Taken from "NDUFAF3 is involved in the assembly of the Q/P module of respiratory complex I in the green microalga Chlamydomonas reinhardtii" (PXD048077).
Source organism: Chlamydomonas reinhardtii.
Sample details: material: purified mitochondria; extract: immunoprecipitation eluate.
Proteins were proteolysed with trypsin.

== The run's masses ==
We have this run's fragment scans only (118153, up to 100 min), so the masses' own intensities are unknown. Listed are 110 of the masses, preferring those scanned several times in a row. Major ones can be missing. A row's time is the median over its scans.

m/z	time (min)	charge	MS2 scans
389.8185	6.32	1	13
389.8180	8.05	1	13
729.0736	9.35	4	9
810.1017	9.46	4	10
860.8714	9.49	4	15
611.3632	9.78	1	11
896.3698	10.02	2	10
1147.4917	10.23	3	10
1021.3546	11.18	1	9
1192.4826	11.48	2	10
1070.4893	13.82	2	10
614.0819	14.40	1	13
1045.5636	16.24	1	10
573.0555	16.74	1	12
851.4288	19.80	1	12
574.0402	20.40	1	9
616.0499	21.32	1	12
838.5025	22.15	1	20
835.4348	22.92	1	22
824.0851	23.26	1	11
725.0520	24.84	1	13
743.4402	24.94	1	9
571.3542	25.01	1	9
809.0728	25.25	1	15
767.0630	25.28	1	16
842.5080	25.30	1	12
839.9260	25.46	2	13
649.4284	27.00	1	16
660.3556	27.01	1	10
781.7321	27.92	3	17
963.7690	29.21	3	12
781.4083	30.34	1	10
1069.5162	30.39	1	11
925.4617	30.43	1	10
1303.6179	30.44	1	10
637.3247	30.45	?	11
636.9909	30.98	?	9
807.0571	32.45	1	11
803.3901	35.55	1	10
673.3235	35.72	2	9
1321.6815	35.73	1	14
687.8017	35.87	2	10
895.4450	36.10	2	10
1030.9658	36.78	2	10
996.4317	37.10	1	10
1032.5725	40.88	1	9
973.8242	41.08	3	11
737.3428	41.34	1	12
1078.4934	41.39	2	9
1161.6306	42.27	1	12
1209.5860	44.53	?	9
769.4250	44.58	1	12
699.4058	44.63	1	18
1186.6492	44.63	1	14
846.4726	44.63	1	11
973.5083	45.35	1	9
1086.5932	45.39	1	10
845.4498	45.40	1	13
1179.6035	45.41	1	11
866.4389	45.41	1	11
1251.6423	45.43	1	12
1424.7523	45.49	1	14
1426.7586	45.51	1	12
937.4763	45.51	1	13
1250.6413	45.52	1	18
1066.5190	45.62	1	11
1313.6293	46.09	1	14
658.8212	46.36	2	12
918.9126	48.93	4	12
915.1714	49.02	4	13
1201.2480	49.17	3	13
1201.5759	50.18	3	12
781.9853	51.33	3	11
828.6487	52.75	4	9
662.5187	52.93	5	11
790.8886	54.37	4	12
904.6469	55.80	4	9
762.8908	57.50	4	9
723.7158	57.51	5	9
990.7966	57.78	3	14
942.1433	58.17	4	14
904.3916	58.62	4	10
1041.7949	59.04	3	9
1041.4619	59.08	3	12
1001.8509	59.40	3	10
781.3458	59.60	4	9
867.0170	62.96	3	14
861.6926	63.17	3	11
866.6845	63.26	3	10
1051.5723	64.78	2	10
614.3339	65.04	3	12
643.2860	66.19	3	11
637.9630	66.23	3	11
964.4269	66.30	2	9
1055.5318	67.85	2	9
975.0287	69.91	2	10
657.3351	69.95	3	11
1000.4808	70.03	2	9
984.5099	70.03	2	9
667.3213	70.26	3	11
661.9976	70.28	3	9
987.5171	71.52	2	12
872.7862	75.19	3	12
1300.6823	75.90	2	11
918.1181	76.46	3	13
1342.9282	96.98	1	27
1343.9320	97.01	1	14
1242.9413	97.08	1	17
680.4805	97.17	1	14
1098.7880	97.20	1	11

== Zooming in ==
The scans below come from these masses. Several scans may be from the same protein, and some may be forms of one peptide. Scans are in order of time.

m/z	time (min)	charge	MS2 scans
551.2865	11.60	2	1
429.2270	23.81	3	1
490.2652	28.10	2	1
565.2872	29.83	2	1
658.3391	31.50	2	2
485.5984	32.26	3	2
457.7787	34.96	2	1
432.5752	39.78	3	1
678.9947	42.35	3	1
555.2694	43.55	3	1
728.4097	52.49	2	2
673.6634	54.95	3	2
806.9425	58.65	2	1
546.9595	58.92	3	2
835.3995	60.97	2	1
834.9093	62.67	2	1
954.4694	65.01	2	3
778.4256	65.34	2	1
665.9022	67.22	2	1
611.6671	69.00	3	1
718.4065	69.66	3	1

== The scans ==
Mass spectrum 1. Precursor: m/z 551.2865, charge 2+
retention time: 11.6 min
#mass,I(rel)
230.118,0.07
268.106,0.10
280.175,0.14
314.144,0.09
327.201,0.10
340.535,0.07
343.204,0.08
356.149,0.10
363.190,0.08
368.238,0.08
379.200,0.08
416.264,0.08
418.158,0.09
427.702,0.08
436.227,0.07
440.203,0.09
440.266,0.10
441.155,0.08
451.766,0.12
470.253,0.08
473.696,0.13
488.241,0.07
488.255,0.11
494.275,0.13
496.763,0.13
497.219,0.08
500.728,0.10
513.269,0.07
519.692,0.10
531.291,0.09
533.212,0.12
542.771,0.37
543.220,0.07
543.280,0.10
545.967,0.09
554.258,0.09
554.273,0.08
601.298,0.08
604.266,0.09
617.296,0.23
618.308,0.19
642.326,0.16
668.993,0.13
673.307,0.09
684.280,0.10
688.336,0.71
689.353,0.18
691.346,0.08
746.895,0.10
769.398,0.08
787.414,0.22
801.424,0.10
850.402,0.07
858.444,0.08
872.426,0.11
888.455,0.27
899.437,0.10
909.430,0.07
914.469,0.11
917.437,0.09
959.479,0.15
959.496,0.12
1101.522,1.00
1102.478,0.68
Peak labels: 488.255 [y4] | 617.296 [y5] | 688.336 [y6] | 801.424 [y7] | 888.455 [y8] | 959.496 [y9] | 909.430 [b10-H2O] | 542.771 [p-NH3^2+] | 314.144 [int(QAN)]
Possible peptides:
#1 AAASLAEQANR	99%
Source protein: Uncharacterized protein (CHLRE_02g147850v5, A0A2K3E3L7)

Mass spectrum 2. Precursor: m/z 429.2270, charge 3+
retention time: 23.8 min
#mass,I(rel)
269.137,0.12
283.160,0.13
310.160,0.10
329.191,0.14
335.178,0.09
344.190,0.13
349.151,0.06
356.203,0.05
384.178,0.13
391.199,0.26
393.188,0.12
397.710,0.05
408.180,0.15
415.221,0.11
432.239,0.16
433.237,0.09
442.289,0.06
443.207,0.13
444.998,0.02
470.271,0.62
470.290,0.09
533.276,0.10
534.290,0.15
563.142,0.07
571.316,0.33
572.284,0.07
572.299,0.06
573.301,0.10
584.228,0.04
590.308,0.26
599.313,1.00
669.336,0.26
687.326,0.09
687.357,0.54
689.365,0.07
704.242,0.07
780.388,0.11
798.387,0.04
Peak labels: 432.239 [y3] | 533.276 [y4] | 590.308 [y5] | 687.357 [y6] | 470.271 [b4] | 599.313 [b5] | 572.299 [y5-H2O] | 669.336 [y6-H2O] | 335.178 [y6-H2O^2+] | 798.387 [y7-H2O] | 329.191 [a3] | 571.316 [a5]
Possible peptides:
#1 REALEPGTAWR	99%
Source protein: Uncharacterized protein (CHLRE_06g293850v5, A8JFK6)

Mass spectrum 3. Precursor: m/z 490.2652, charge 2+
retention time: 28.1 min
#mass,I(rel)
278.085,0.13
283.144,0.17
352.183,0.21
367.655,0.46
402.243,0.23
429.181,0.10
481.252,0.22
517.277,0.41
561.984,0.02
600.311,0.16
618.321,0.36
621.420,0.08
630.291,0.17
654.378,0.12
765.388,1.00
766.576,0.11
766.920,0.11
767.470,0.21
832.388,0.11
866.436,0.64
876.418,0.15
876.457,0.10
Peak labels: 402.243 [y4] | 517.277 [y5] | 618.321 [y6] | 765.388 [y7] | 866.436 [y8] | 600.311 [y6-H2O]
Possible peptides:
#1 LTFTDGAVR	99%
Source protein: Uncharacterized protein (CHLRE_02g147850v5, A0A2K3E3L7)

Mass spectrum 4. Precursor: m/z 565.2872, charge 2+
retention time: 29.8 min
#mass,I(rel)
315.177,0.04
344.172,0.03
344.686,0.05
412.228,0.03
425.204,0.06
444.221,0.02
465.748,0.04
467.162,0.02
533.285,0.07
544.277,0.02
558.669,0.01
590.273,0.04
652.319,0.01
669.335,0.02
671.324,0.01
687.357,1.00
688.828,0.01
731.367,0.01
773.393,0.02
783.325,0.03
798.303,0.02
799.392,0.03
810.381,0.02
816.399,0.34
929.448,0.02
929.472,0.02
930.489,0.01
Peak labels: 533.285 [y4] | 687.357 [y6] | 816.399 [y7] | 929.472 [y8] | 344.172 [y2-NH3] | 669.335 [y6-H2O] | 425.204 [b4-H2O]
Possible peptides:
#1 EALEPGTAWR	90%
Source protein: Uncharacterized protein (CHLRE_06g293850v5, A8JFK6)

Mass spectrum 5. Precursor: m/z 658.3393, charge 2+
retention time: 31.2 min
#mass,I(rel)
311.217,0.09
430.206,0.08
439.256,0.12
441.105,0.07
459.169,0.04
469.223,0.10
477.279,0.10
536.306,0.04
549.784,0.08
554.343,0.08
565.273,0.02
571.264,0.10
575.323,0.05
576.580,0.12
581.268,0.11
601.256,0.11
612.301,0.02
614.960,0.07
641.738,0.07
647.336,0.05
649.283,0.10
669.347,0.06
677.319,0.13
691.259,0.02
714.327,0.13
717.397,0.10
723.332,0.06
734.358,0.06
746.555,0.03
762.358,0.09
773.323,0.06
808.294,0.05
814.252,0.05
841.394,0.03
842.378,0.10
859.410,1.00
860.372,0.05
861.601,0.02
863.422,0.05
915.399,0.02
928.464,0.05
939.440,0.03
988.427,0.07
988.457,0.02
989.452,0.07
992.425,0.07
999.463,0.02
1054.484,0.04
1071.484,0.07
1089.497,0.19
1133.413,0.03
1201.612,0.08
Peak labels: 647.336 [y5] | 762.358 [y6] | 859.410 [y7] | 430.206 [y7^2+] | 988.457 [y8] | 1089.497 [y9] | 669.347 [b6] | 841.394 [y7-H2O] | 842.378 [y7-NH3] | 1071.484 [y9-H2O] | 439.256 [b4-H2O] | 536.306 [b5-H2O]
Possible peptides:
#1 ILTEPDNNMIR	99%
Source protein: Uncharacterized protein (CHLRE_02g147850v5, A0A2K3E3L7)

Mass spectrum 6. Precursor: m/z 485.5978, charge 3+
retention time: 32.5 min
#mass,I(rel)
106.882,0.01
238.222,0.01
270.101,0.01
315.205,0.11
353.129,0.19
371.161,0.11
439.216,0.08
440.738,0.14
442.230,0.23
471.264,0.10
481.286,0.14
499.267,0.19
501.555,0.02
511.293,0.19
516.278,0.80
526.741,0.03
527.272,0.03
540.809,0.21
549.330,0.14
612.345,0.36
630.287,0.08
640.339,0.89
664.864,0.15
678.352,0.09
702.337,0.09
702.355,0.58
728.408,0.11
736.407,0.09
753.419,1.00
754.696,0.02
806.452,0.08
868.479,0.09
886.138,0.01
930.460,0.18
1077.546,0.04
Peak labels: 315.205 [y3] | 516.278 [y6] | 702.355 [y7] | 511.293 [b5] | 640.339 [b6] | 753.419 [b7] | 527.272 [b10^2+] | 442.230 [y5-NH3] | 736.407 [b7-NH3] | 612.345 [a6]
Possible peptides:
#1 RIPSGELWGGSPAK	90%
Source protein: Uncharacterized protein (CHLRE_06g293850v5, A8JFK6)

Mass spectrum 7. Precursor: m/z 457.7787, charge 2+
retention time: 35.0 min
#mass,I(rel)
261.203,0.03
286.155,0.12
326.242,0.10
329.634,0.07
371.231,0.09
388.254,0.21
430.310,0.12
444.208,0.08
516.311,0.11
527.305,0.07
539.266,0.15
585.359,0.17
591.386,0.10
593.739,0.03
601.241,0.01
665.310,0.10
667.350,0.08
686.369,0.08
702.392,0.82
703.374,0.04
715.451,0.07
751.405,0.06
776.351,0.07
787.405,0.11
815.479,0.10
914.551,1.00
Peak labels: 388.254 [y3] | 516.311 [y4] | 702.392 [y5] | 815.479 [y6] | 527.305 [b4] | 371.231 [y3-NH3] | 751.405 [b6-NH3]
Possible peptides:
#1 VIWQQIK	98%
Source protein: Isocitrate dehydrogenase [NADP] (CHLRE_04g214500v5, A0A2K3DTT8)

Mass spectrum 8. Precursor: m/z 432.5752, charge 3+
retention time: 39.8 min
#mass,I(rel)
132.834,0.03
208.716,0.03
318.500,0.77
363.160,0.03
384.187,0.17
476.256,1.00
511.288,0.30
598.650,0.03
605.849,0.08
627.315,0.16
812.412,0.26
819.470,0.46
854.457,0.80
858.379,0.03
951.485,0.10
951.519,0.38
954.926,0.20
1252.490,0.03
Peak labels: 854.457 [b7] | 951.485 [b8] | 476.256 [b8^2+]
Possible peptides:
#1 ERRVPESPIGR	25%
Source protein: ABC1 atypical kinase-like domain-containing protein (CHLRE_10g429800v5, A0A2K3D9S8), if the peptide is right

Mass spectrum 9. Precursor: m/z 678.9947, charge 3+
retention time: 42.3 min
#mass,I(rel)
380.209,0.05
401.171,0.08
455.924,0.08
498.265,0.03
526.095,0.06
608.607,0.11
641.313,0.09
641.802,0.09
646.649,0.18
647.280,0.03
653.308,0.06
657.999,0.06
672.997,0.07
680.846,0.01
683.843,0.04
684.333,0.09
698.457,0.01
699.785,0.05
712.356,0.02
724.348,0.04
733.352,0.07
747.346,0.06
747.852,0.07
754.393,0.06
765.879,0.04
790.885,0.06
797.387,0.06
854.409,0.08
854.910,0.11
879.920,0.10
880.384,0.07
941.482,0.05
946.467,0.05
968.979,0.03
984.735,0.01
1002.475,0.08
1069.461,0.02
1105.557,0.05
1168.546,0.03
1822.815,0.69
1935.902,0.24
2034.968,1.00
Peak labels: 641.313 [y5] | 754.393 [y6] | 1168.546 [y9] | 653.308 [y10^2+] | 747.346 [y12^2+] | 854.409 [y14^2+] | 1822.815 [y15] | 1935.902 [y16] | 733.352 [b13^2+] | 712.356 [b7-H2O] | 724.348 [b13-H2O^2+] | 672.997 [p-H2O^3+] | 2034.968 [p] | 747.852 [y12^2+ isotope] | 854.910 [y14^2+ isotope]
Possible peptides:
#1 VLDDVSTHYHNLATM[+15.9949]FR	99%
Source protein: Uncharacterized protein (CHLRE_06g293850v5, A8JFK6)

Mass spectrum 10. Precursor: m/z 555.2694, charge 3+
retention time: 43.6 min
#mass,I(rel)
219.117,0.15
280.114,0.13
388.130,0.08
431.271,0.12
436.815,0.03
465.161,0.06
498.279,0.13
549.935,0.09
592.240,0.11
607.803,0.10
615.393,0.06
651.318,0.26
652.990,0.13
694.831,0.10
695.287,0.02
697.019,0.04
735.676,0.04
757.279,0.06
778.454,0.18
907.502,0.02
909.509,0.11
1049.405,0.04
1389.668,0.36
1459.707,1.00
Peak labels: 431.271 [y3] | 615.393 [y5] | 778.454 [y6] | 907.502 [y7] | 607.803 [y9^2+] | 651.318 [y10^2+] | 694.831 [y11^2+] | 1459.707 [y12] | 1049.405 [b9]
Possible peptides:
#1 GFASSC[+57.0215]FEYALQKR	99%
Source protein: Isocitrate dehydrogenase [NADP] (CHLRE_04g214500v5, A0A2K3DTT8)

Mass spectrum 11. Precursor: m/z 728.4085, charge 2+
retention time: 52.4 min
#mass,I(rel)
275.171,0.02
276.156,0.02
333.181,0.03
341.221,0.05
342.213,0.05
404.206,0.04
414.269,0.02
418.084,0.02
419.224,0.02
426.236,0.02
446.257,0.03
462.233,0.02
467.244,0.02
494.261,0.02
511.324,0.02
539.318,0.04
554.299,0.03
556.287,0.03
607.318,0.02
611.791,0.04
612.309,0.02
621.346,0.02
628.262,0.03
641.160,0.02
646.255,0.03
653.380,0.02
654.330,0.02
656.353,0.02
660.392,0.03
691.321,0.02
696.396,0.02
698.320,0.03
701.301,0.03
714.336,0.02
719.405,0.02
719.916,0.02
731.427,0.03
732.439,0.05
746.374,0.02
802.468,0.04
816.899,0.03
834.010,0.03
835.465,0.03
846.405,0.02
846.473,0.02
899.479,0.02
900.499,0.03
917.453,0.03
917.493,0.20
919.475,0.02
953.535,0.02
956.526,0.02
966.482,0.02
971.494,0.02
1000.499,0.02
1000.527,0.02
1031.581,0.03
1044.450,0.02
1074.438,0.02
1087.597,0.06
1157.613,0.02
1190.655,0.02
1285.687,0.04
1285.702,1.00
Peak labels: 276.156 [y2] | 333.181 [y3] | 446.257 [y4] | 660.392 [y6] | 731.427 [y7] | 802.468 [y8] | 917.493 [y9] | 1087.597 [y11] | 1285.702 [y13] | 426.236 [b5] | 539.318 [b6] | 899.479 [y9-H2O] | 511.324 [a6] | 719.405 [p-H2O^2+]
Possible peptides:
#1 AVPTGLN[+0.9840]AATLIGEK	99%
Source protein: Uncharacterized protein (CHLRE_06g293850v5, A8JFK6)

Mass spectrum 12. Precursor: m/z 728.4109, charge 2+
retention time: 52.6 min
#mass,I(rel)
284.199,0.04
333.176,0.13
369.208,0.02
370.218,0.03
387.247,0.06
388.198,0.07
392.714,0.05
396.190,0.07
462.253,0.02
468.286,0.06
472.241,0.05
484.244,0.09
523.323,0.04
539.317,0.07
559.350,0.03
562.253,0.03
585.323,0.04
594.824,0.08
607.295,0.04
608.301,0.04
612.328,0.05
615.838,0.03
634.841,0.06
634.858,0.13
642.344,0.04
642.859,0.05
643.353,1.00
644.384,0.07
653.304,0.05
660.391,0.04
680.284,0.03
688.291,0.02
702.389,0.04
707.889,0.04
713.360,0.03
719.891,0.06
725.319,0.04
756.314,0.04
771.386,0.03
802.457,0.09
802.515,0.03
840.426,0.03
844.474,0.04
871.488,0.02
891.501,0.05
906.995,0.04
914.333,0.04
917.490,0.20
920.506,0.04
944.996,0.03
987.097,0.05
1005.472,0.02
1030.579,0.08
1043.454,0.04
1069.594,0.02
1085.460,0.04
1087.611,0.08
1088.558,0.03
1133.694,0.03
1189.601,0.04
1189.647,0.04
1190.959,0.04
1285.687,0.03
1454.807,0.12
The same precursor as scan 11 and at about the same time. Recurring here: that scan's b6, y3, y6, y8, y9, y11 and y13.
Peak labels: 333.176 [y3] | 559.350 [y5] | 660.391 [y6] | 802.457 [y8] | 917.490 [y9] | 1030.579 [y10] | 1087.611 [y11] | 594.824 [y12^2+] | 1285.687 [y13] | 643.353 [y13^2+] | 369.208 [b4] | 539.317 [b6] | 1069.594 [y11-H2O] | 634.841 [y13-NH3^2+] | 719.891 [p-NH3^2+]
Possible peptides:
#1 AVPTGLN[+0.9840]AATLIGEK	99%
Source protein: Uncharacterized protein (CHLRE_06g293850v5, A8JFK6)

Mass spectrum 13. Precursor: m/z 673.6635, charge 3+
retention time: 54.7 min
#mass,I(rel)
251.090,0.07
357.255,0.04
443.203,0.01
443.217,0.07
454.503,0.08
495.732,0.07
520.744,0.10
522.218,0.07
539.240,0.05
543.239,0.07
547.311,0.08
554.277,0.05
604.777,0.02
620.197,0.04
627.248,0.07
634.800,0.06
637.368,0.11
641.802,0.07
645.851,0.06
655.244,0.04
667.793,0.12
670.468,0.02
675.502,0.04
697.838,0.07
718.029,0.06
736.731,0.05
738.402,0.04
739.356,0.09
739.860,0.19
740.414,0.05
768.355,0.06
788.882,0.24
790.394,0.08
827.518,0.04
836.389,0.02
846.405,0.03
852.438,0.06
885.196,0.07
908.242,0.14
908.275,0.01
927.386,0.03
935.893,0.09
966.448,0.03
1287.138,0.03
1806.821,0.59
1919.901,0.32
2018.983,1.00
Compared with scan 9, the neutral mass is about 15.99 Da lighter. Shifted by that mass, divided by the ion's charge: that scan's y6 to 738.402, y12^2+ to 739.356, y14^2+ to 846.405, y15 to 1806.821, y16 to 1919.901.
Peak labels: 554.277 [y4] | 738.402 [y6] | 852.438 [y7] | 739.356 [y12^2+] | 788.882 [y13^2+] | 846.405 [y14^2+] | 1806.821 [y15] | 1919.901 [y16] | 443.217 [b4] | 697.838 [b12^2+] | 2018.983 [p] | 539.240 [int(THYH)]
Possible peptides:
#1 VLDDVSTHYHNLATMFR	99%
Source protein: Uncharacterized protein (CHLRE_06g293850v5, A8JFK6)

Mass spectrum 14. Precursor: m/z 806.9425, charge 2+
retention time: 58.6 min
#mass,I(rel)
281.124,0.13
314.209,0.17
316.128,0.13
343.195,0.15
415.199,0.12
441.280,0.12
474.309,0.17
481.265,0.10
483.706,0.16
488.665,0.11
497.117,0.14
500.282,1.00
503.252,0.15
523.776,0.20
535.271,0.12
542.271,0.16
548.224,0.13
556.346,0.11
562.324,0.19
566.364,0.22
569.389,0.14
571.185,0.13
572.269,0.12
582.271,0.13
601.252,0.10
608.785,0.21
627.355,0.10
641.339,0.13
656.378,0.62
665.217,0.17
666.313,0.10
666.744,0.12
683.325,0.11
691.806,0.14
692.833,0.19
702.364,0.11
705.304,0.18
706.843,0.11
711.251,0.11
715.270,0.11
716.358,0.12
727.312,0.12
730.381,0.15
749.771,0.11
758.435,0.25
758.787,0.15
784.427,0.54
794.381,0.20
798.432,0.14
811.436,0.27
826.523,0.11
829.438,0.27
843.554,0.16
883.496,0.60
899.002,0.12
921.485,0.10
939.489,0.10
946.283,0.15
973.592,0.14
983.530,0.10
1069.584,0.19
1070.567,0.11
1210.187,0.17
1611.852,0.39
Peak labels: 500.282 [y4] | 656.378 [y6] | 784.427 [y7] | 883.496 [y8] | 1069.584 [y9] | 314.209 [b3] | 730.381 [b6] | 829.438 [b7] | 641.339 [y11-H2O^2+] | 811.436 [b7-H2O] | 939.489 [b8-H2O] | 798.432 [p-NH3^2+] | 415.199 [int(EWV)]
Possible peptides:
#1 VLTTEWVQGVPIDR	90%
Source protein: ABC1 atypical kinase-like domain-containing protein (CHLRE_10g429800v5, A0A2K3D9S8)

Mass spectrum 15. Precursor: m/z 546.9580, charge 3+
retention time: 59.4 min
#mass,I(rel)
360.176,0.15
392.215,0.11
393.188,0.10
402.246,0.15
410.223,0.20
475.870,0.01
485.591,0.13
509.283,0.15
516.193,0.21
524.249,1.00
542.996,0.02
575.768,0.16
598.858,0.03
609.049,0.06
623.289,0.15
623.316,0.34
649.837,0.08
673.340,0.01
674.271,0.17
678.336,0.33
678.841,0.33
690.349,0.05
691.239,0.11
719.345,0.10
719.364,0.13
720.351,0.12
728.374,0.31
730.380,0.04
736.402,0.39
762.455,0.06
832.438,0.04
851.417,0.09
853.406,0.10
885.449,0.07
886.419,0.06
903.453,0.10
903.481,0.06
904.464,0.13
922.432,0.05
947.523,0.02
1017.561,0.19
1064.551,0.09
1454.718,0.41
Peak labels: 524.249 [y4] | 623.316 [y5] | 736.402 [y6] | 851.417 [y7] | 1064.551 [y10] | 649.837 [y12^2+] | 678.336 [y13^2+] | 1454.718 [y14] | 903.481 [b10] | 719.364 [y6-NH3] | 904.464 [y8-H2O] | 885.449 [b10-H2O] | 678.841 [y13^2+ isotope]
Possible peptides:
#1 ALVGPHAAADIVDSFR	99%
Source protein: Uncharacterized protein (CHLRE_02g147850v5, A0A2K3E3L7)

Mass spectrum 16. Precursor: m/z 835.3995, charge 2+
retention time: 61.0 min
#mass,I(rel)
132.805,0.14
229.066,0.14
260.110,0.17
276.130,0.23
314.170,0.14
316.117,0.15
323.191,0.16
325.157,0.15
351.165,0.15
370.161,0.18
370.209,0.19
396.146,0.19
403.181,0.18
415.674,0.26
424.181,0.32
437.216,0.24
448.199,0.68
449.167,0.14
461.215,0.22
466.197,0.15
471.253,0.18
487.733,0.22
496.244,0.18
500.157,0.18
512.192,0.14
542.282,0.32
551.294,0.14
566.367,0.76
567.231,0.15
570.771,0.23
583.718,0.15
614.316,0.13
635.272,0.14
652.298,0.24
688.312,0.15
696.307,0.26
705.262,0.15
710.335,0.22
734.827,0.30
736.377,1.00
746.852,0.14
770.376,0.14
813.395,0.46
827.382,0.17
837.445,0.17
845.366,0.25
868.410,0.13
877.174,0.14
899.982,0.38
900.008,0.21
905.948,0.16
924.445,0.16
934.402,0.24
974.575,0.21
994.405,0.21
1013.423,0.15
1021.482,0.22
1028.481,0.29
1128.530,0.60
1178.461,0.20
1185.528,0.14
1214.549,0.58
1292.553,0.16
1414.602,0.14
Peak labels: no ion series assigned
Possible peptides: unassigned

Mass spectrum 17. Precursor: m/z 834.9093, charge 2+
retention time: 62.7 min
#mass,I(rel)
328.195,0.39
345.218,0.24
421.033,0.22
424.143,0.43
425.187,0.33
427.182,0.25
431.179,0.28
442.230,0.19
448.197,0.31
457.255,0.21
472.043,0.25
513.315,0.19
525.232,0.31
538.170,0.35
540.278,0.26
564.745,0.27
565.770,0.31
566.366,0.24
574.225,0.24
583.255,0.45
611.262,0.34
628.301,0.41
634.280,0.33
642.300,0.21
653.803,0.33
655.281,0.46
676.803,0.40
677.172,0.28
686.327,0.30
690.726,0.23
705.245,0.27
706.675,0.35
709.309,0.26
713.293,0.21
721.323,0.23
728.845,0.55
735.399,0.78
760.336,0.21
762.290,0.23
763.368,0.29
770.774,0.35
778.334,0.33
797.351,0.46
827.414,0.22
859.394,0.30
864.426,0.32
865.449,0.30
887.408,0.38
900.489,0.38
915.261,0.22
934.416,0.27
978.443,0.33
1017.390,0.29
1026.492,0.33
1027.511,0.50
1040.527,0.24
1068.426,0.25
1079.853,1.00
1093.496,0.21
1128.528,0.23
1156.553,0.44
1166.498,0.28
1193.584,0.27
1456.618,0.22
Peak labels: 735.399 [y5] | 864.426 [y6] | 1027.511 [y7] | 1156.553 [y8] | 642.300 [b6] | 934.416 [b8]
Possible peptides:
#1 LVDQGEYEWINFR	90%
Source protein: Uncharacterized protein (CHLRE_06g293850v5, A8JFK6)

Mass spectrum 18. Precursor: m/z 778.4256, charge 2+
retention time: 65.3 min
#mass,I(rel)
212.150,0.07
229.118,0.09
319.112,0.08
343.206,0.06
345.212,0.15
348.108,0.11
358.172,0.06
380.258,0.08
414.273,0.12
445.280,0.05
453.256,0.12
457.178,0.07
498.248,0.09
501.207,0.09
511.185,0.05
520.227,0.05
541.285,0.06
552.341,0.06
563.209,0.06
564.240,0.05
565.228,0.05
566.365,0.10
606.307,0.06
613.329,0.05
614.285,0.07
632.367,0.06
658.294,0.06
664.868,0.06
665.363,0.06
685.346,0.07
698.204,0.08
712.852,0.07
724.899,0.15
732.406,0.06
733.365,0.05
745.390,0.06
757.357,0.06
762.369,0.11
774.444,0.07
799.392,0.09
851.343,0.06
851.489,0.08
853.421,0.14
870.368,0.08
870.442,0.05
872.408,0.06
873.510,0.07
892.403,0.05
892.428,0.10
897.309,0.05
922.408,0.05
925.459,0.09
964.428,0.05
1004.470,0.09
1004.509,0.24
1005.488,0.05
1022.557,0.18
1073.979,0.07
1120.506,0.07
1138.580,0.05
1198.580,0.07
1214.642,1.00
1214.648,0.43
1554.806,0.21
Peak labels: 345.212 [y3] | 762.369 [y7] | 1004.509 [y9] | 1214.642 [y11] | 229.118 [b2] | 552.341 [b5] | 851.489 [b8]
Possible peptides:
#1 DLLPIIEGC[+57.0215]TVPTK	90%
Source protein: Uncharacterized protein (CHLRE_02g147850v5, A0A2K3E3L7)

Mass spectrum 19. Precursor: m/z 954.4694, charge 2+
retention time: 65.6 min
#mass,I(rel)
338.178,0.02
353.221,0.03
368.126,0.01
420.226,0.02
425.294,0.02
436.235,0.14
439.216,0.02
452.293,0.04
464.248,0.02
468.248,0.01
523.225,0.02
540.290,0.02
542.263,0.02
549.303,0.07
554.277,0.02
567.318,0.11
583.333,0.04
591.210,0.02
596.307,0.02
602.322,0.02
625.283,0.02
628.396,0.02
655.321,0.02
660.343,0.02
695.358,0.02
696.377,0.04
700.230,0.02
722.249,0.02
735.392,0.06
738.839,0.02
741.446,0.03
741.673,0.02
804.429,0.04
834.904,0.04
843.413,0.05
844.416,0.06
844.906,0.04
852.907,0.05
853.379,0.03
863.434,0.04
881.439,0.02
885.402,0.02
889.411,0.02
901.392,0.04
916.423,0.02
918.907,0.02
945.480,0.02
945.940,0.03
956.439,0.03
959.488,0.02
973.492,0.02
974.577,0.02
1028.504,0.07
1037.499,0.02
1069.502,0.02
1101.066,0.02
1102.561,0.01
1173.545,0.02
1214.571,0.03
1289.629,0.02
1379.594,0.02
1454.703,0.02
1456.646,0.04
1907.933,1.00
Compared with scan 17, this peptide measures about 239.12 Da heavier. Recurring here: that scan's y5. Moved by the same mass: that scan's b6 to 881.439 (b8 here), b8 to 1173.545 (b10 here).
Peak labels: 436.235 [y3] | 735.392 [y5] | 1456.646 [y11] | 834.904 [y13^2+] | 353.221 [b3] | 452.293 [b4] | 567.318 [b5] | 881.439 [b8] | 1173.545 [b10] | 549.303 [b5-H2O] | 863.434 [b8-H2O] | 1454.703 [b12-H2O] | 945.480 [p-H2O^2+] | 945.940 [p-NH3^2+] | 1907.933 [p]
Possible peptides:
#1 [-17.0265]-QKLVDQGEYEWINFR	99%
Source protein: Uncharacterized protein (CHLRE_06g293850v5, A8JFK6)

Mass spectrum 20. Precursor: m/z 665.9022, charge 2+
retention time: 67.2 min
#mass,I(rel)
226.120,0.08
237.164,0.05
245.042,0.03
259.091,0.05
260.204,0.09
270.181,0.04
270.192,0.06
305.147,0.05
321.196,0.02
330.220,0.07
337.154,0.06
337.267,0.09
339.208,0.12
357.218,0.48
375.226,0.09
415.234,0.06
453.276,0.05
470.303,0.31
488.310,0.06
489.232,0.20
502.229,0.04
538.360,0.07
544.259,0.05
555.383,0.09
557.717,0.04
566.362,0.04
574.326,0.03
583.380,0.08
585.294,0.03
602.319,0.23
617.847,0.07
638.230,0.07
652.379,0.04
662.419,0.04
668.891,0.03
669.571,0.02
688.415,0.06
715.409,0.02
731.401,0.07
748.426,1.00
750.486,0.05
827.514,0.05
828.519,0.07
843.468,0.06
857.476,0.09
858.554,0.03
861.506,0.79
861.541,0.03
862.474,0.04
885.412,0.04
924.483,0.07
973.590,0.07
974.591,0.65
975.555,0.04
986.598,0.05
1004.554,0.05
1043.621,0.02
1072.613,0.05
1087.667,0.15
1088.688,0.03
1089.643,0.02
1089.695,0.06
Peak labels: 375.226 [y3] | 488.310 [y4] | 748.426 [y6] | 861.506 [y7] | 974.591 [y8] | 1087.667 [y9] | 357.218 [b3] | 470.303 [b4] | 583.380 [b5] | 731.401 [y6-NH3] | 226.120 [b2-H2O] | 339.208 [b3-H2O] | 453.276 [b4-NH3] | 566.362 [b5-NH3] | 662.419 [b6-H2O] | 489.232 [int(PYLD)] | 602.319 [int(PYLDL)]
Possible peptides:
#1 DKLILPYLDLK	99%
Source protein: Isocitrate dehydrogenase [NADP] (CHLRE_04g214500v5, A0A2K3DTT8)

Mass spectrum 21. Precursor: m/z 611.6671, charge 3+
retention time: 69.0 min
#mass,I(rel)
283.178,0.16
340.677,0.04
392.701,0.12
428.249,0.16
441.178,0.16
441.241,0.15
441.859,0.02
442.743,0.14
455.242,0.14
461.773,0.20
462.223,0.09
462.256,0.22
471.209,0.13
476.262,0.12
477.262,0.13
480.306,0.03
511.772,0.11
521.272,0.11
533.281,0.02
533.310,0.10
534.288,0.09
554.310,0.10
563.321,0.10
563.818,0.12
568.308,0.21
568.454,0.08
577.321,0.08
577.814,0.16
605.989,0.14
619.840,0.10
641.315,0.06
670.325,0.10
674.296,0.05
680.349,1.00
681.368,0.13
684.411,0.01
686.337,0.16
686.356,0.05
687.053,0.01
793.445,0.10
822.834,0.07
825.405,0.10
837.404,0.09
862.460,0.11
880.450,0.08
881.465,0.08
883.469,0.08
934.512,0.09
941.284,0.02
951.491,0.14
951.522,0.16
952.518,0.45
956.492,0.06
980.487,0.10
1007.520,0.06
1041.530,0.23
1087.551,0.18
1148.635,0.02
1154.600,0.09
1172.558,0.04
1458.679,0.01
Peak labels: 462.256 [y3] | 533.281 [y4] | 680.349 [y5] | 340.677 [y5^2+] | 793.445 [y6] | 880.450 [y7] | 951.491 [y8] | 476.262 [y8^2+] | 283.178 [b3] | 686.356 [b7] | 477.262 [b10^2+] | 577.321 [b12^2+] | 862.460 [y7-H2O] | 511.772 [b11-H2O^2+] | 568.308 [b12-H2O^2+] | 605.989 [p-NH3^3+]
Possible peptides:
#1 GKPTSTNPVASIFAWTR	90%
Source protein: Isocitrate dehydrogenase [NADP] (CHLRE_04g214500v5, A0A2K3DTT8)

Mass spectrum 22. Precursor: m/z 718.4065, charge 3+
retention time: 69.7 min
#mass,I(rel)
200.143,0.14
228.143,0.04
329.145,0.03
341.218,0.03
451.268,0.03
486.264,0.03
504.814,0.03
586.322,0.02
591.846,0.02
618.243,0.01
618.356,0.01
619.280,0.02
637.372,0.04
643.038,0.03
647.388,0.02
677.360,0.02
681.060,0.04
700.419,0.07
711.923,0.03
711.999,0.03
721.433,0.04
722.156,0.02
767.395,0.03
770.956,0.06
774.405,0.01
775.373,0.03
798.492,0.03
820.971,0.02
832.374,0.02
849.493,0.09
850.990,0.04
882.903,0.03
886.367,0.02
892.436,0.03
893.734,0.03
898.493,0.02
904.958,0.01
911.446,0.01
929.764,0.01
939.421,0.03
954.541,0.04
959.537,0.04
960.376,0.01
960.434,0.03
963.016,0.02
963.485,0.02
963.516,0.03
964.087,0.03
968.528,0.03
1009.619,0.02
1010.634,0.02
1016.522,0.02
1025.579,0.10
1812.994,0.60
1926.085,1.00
Peak labels: no ion series assigned
Possible peptides: unidentified

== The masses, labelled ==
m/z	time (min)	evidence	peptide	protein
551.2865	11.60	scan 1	AAASLAEQANR	Uncharacterized protein (A0A2K3E3L7)
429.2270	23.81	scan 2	REALEPGTAWR	Uncharacterized protein (A8JFK6)
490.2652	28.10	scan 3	LTFTDGAVR	Uncharacterized protein (A0A2K3E3L7)
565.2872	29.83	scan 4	EALEPGTAWR	Uncharacterized protein (A8JFK6)
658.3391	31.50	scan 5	ILTEPDNNMIR	Uncharacterized protein (A0A2K3E3L7)
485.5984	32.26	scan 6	RIPSGELWGGSPAK	Uncharacterized protein (A8JFK6)
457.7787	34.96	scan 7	VIWQQIK	Isocitrate dehydrogenase [NADP] (A0A2K3DTT8)
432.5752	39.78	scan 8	ERRVPESPIGR (only a guess)	ABC1 atypical kinase-like domain-containing protein (A0A2K3D9S8), if the peptide is right
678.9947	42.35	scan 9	VLDDVSTHYHNLATM[+15.9949]FR	Uncharacterized protein (A8JFK6)
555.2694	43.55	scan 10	GFASSC[+57.0215]FEYALQKR	Isocitrate dehydrogenase [NADP] (A0A2K3DTT8)
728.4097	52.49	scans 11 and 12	AVPTGLN[+0.9840]AATLIGEK	Uncharacterized protein (A8JFK6)
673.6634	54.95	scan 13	VLDDVSTHYHNLATMFR	Uncharacterized protein (A8JFK6)
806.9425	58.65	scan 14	VLTTEWVQGVPIDR	ABC1 atypical kinase-like domain-containing protein (A0A2K3D9S8)
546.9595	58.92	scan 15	ALVGPHAAADIVDSFR	Uncharacterized protein (A0A2K3E3L7)
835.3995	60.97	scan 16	unlabelled	-
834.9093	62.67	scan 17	LVDQGEYEWINFR	Uncharacterized protein (A8JFK6)
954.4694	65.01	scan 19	[-17.0265]-QKLVDQGEYEWINFR	Uncharacterized protein (A8JFK6)
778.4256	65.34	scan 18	DLLPIIEGC[+57.0215]TVPTK	Uncharacterized protein (A0A2K3E3L7)
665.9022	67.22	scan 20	DKLILPYLDLK	Isocitrate dehydrogenase [NADP] (A0A2K3DTT8)
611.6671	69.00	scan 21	GKPTSTNPVASIFAWTR	Isocitrate dehydrogenase [NADP] (A0A2K3DTT8)
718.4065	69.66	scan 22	unlabelled	-

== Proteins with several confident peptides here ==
- Scans 1, 3, 5, 15 and 18: 5 peptides of Uncharacterized protein (CHLRE_02g147850v5, A0A2K3E3L7). These scans cover residues 340-355, 524-537, 587-597 and 610-629 of its 696 residues.
- Scans 2, 4, 6, 9, 11, 12, 13, 17 and 19: 7 peptides of Uncharacterized protein (CHLRE_06g293850v5, A8JFK6). These scans cover residues 122-136, 185-198, 211-238 and 245-259 of its 279 residues.
- Scans 7, 10, 20 and 21: 4 peptides of Isocitrate dehydrogenase [NADP] (CHLRE_04g214500v5, A0A2K3DTT8). These scans cover residues 52-69, 221-234 and 352-368 of its 443 residues.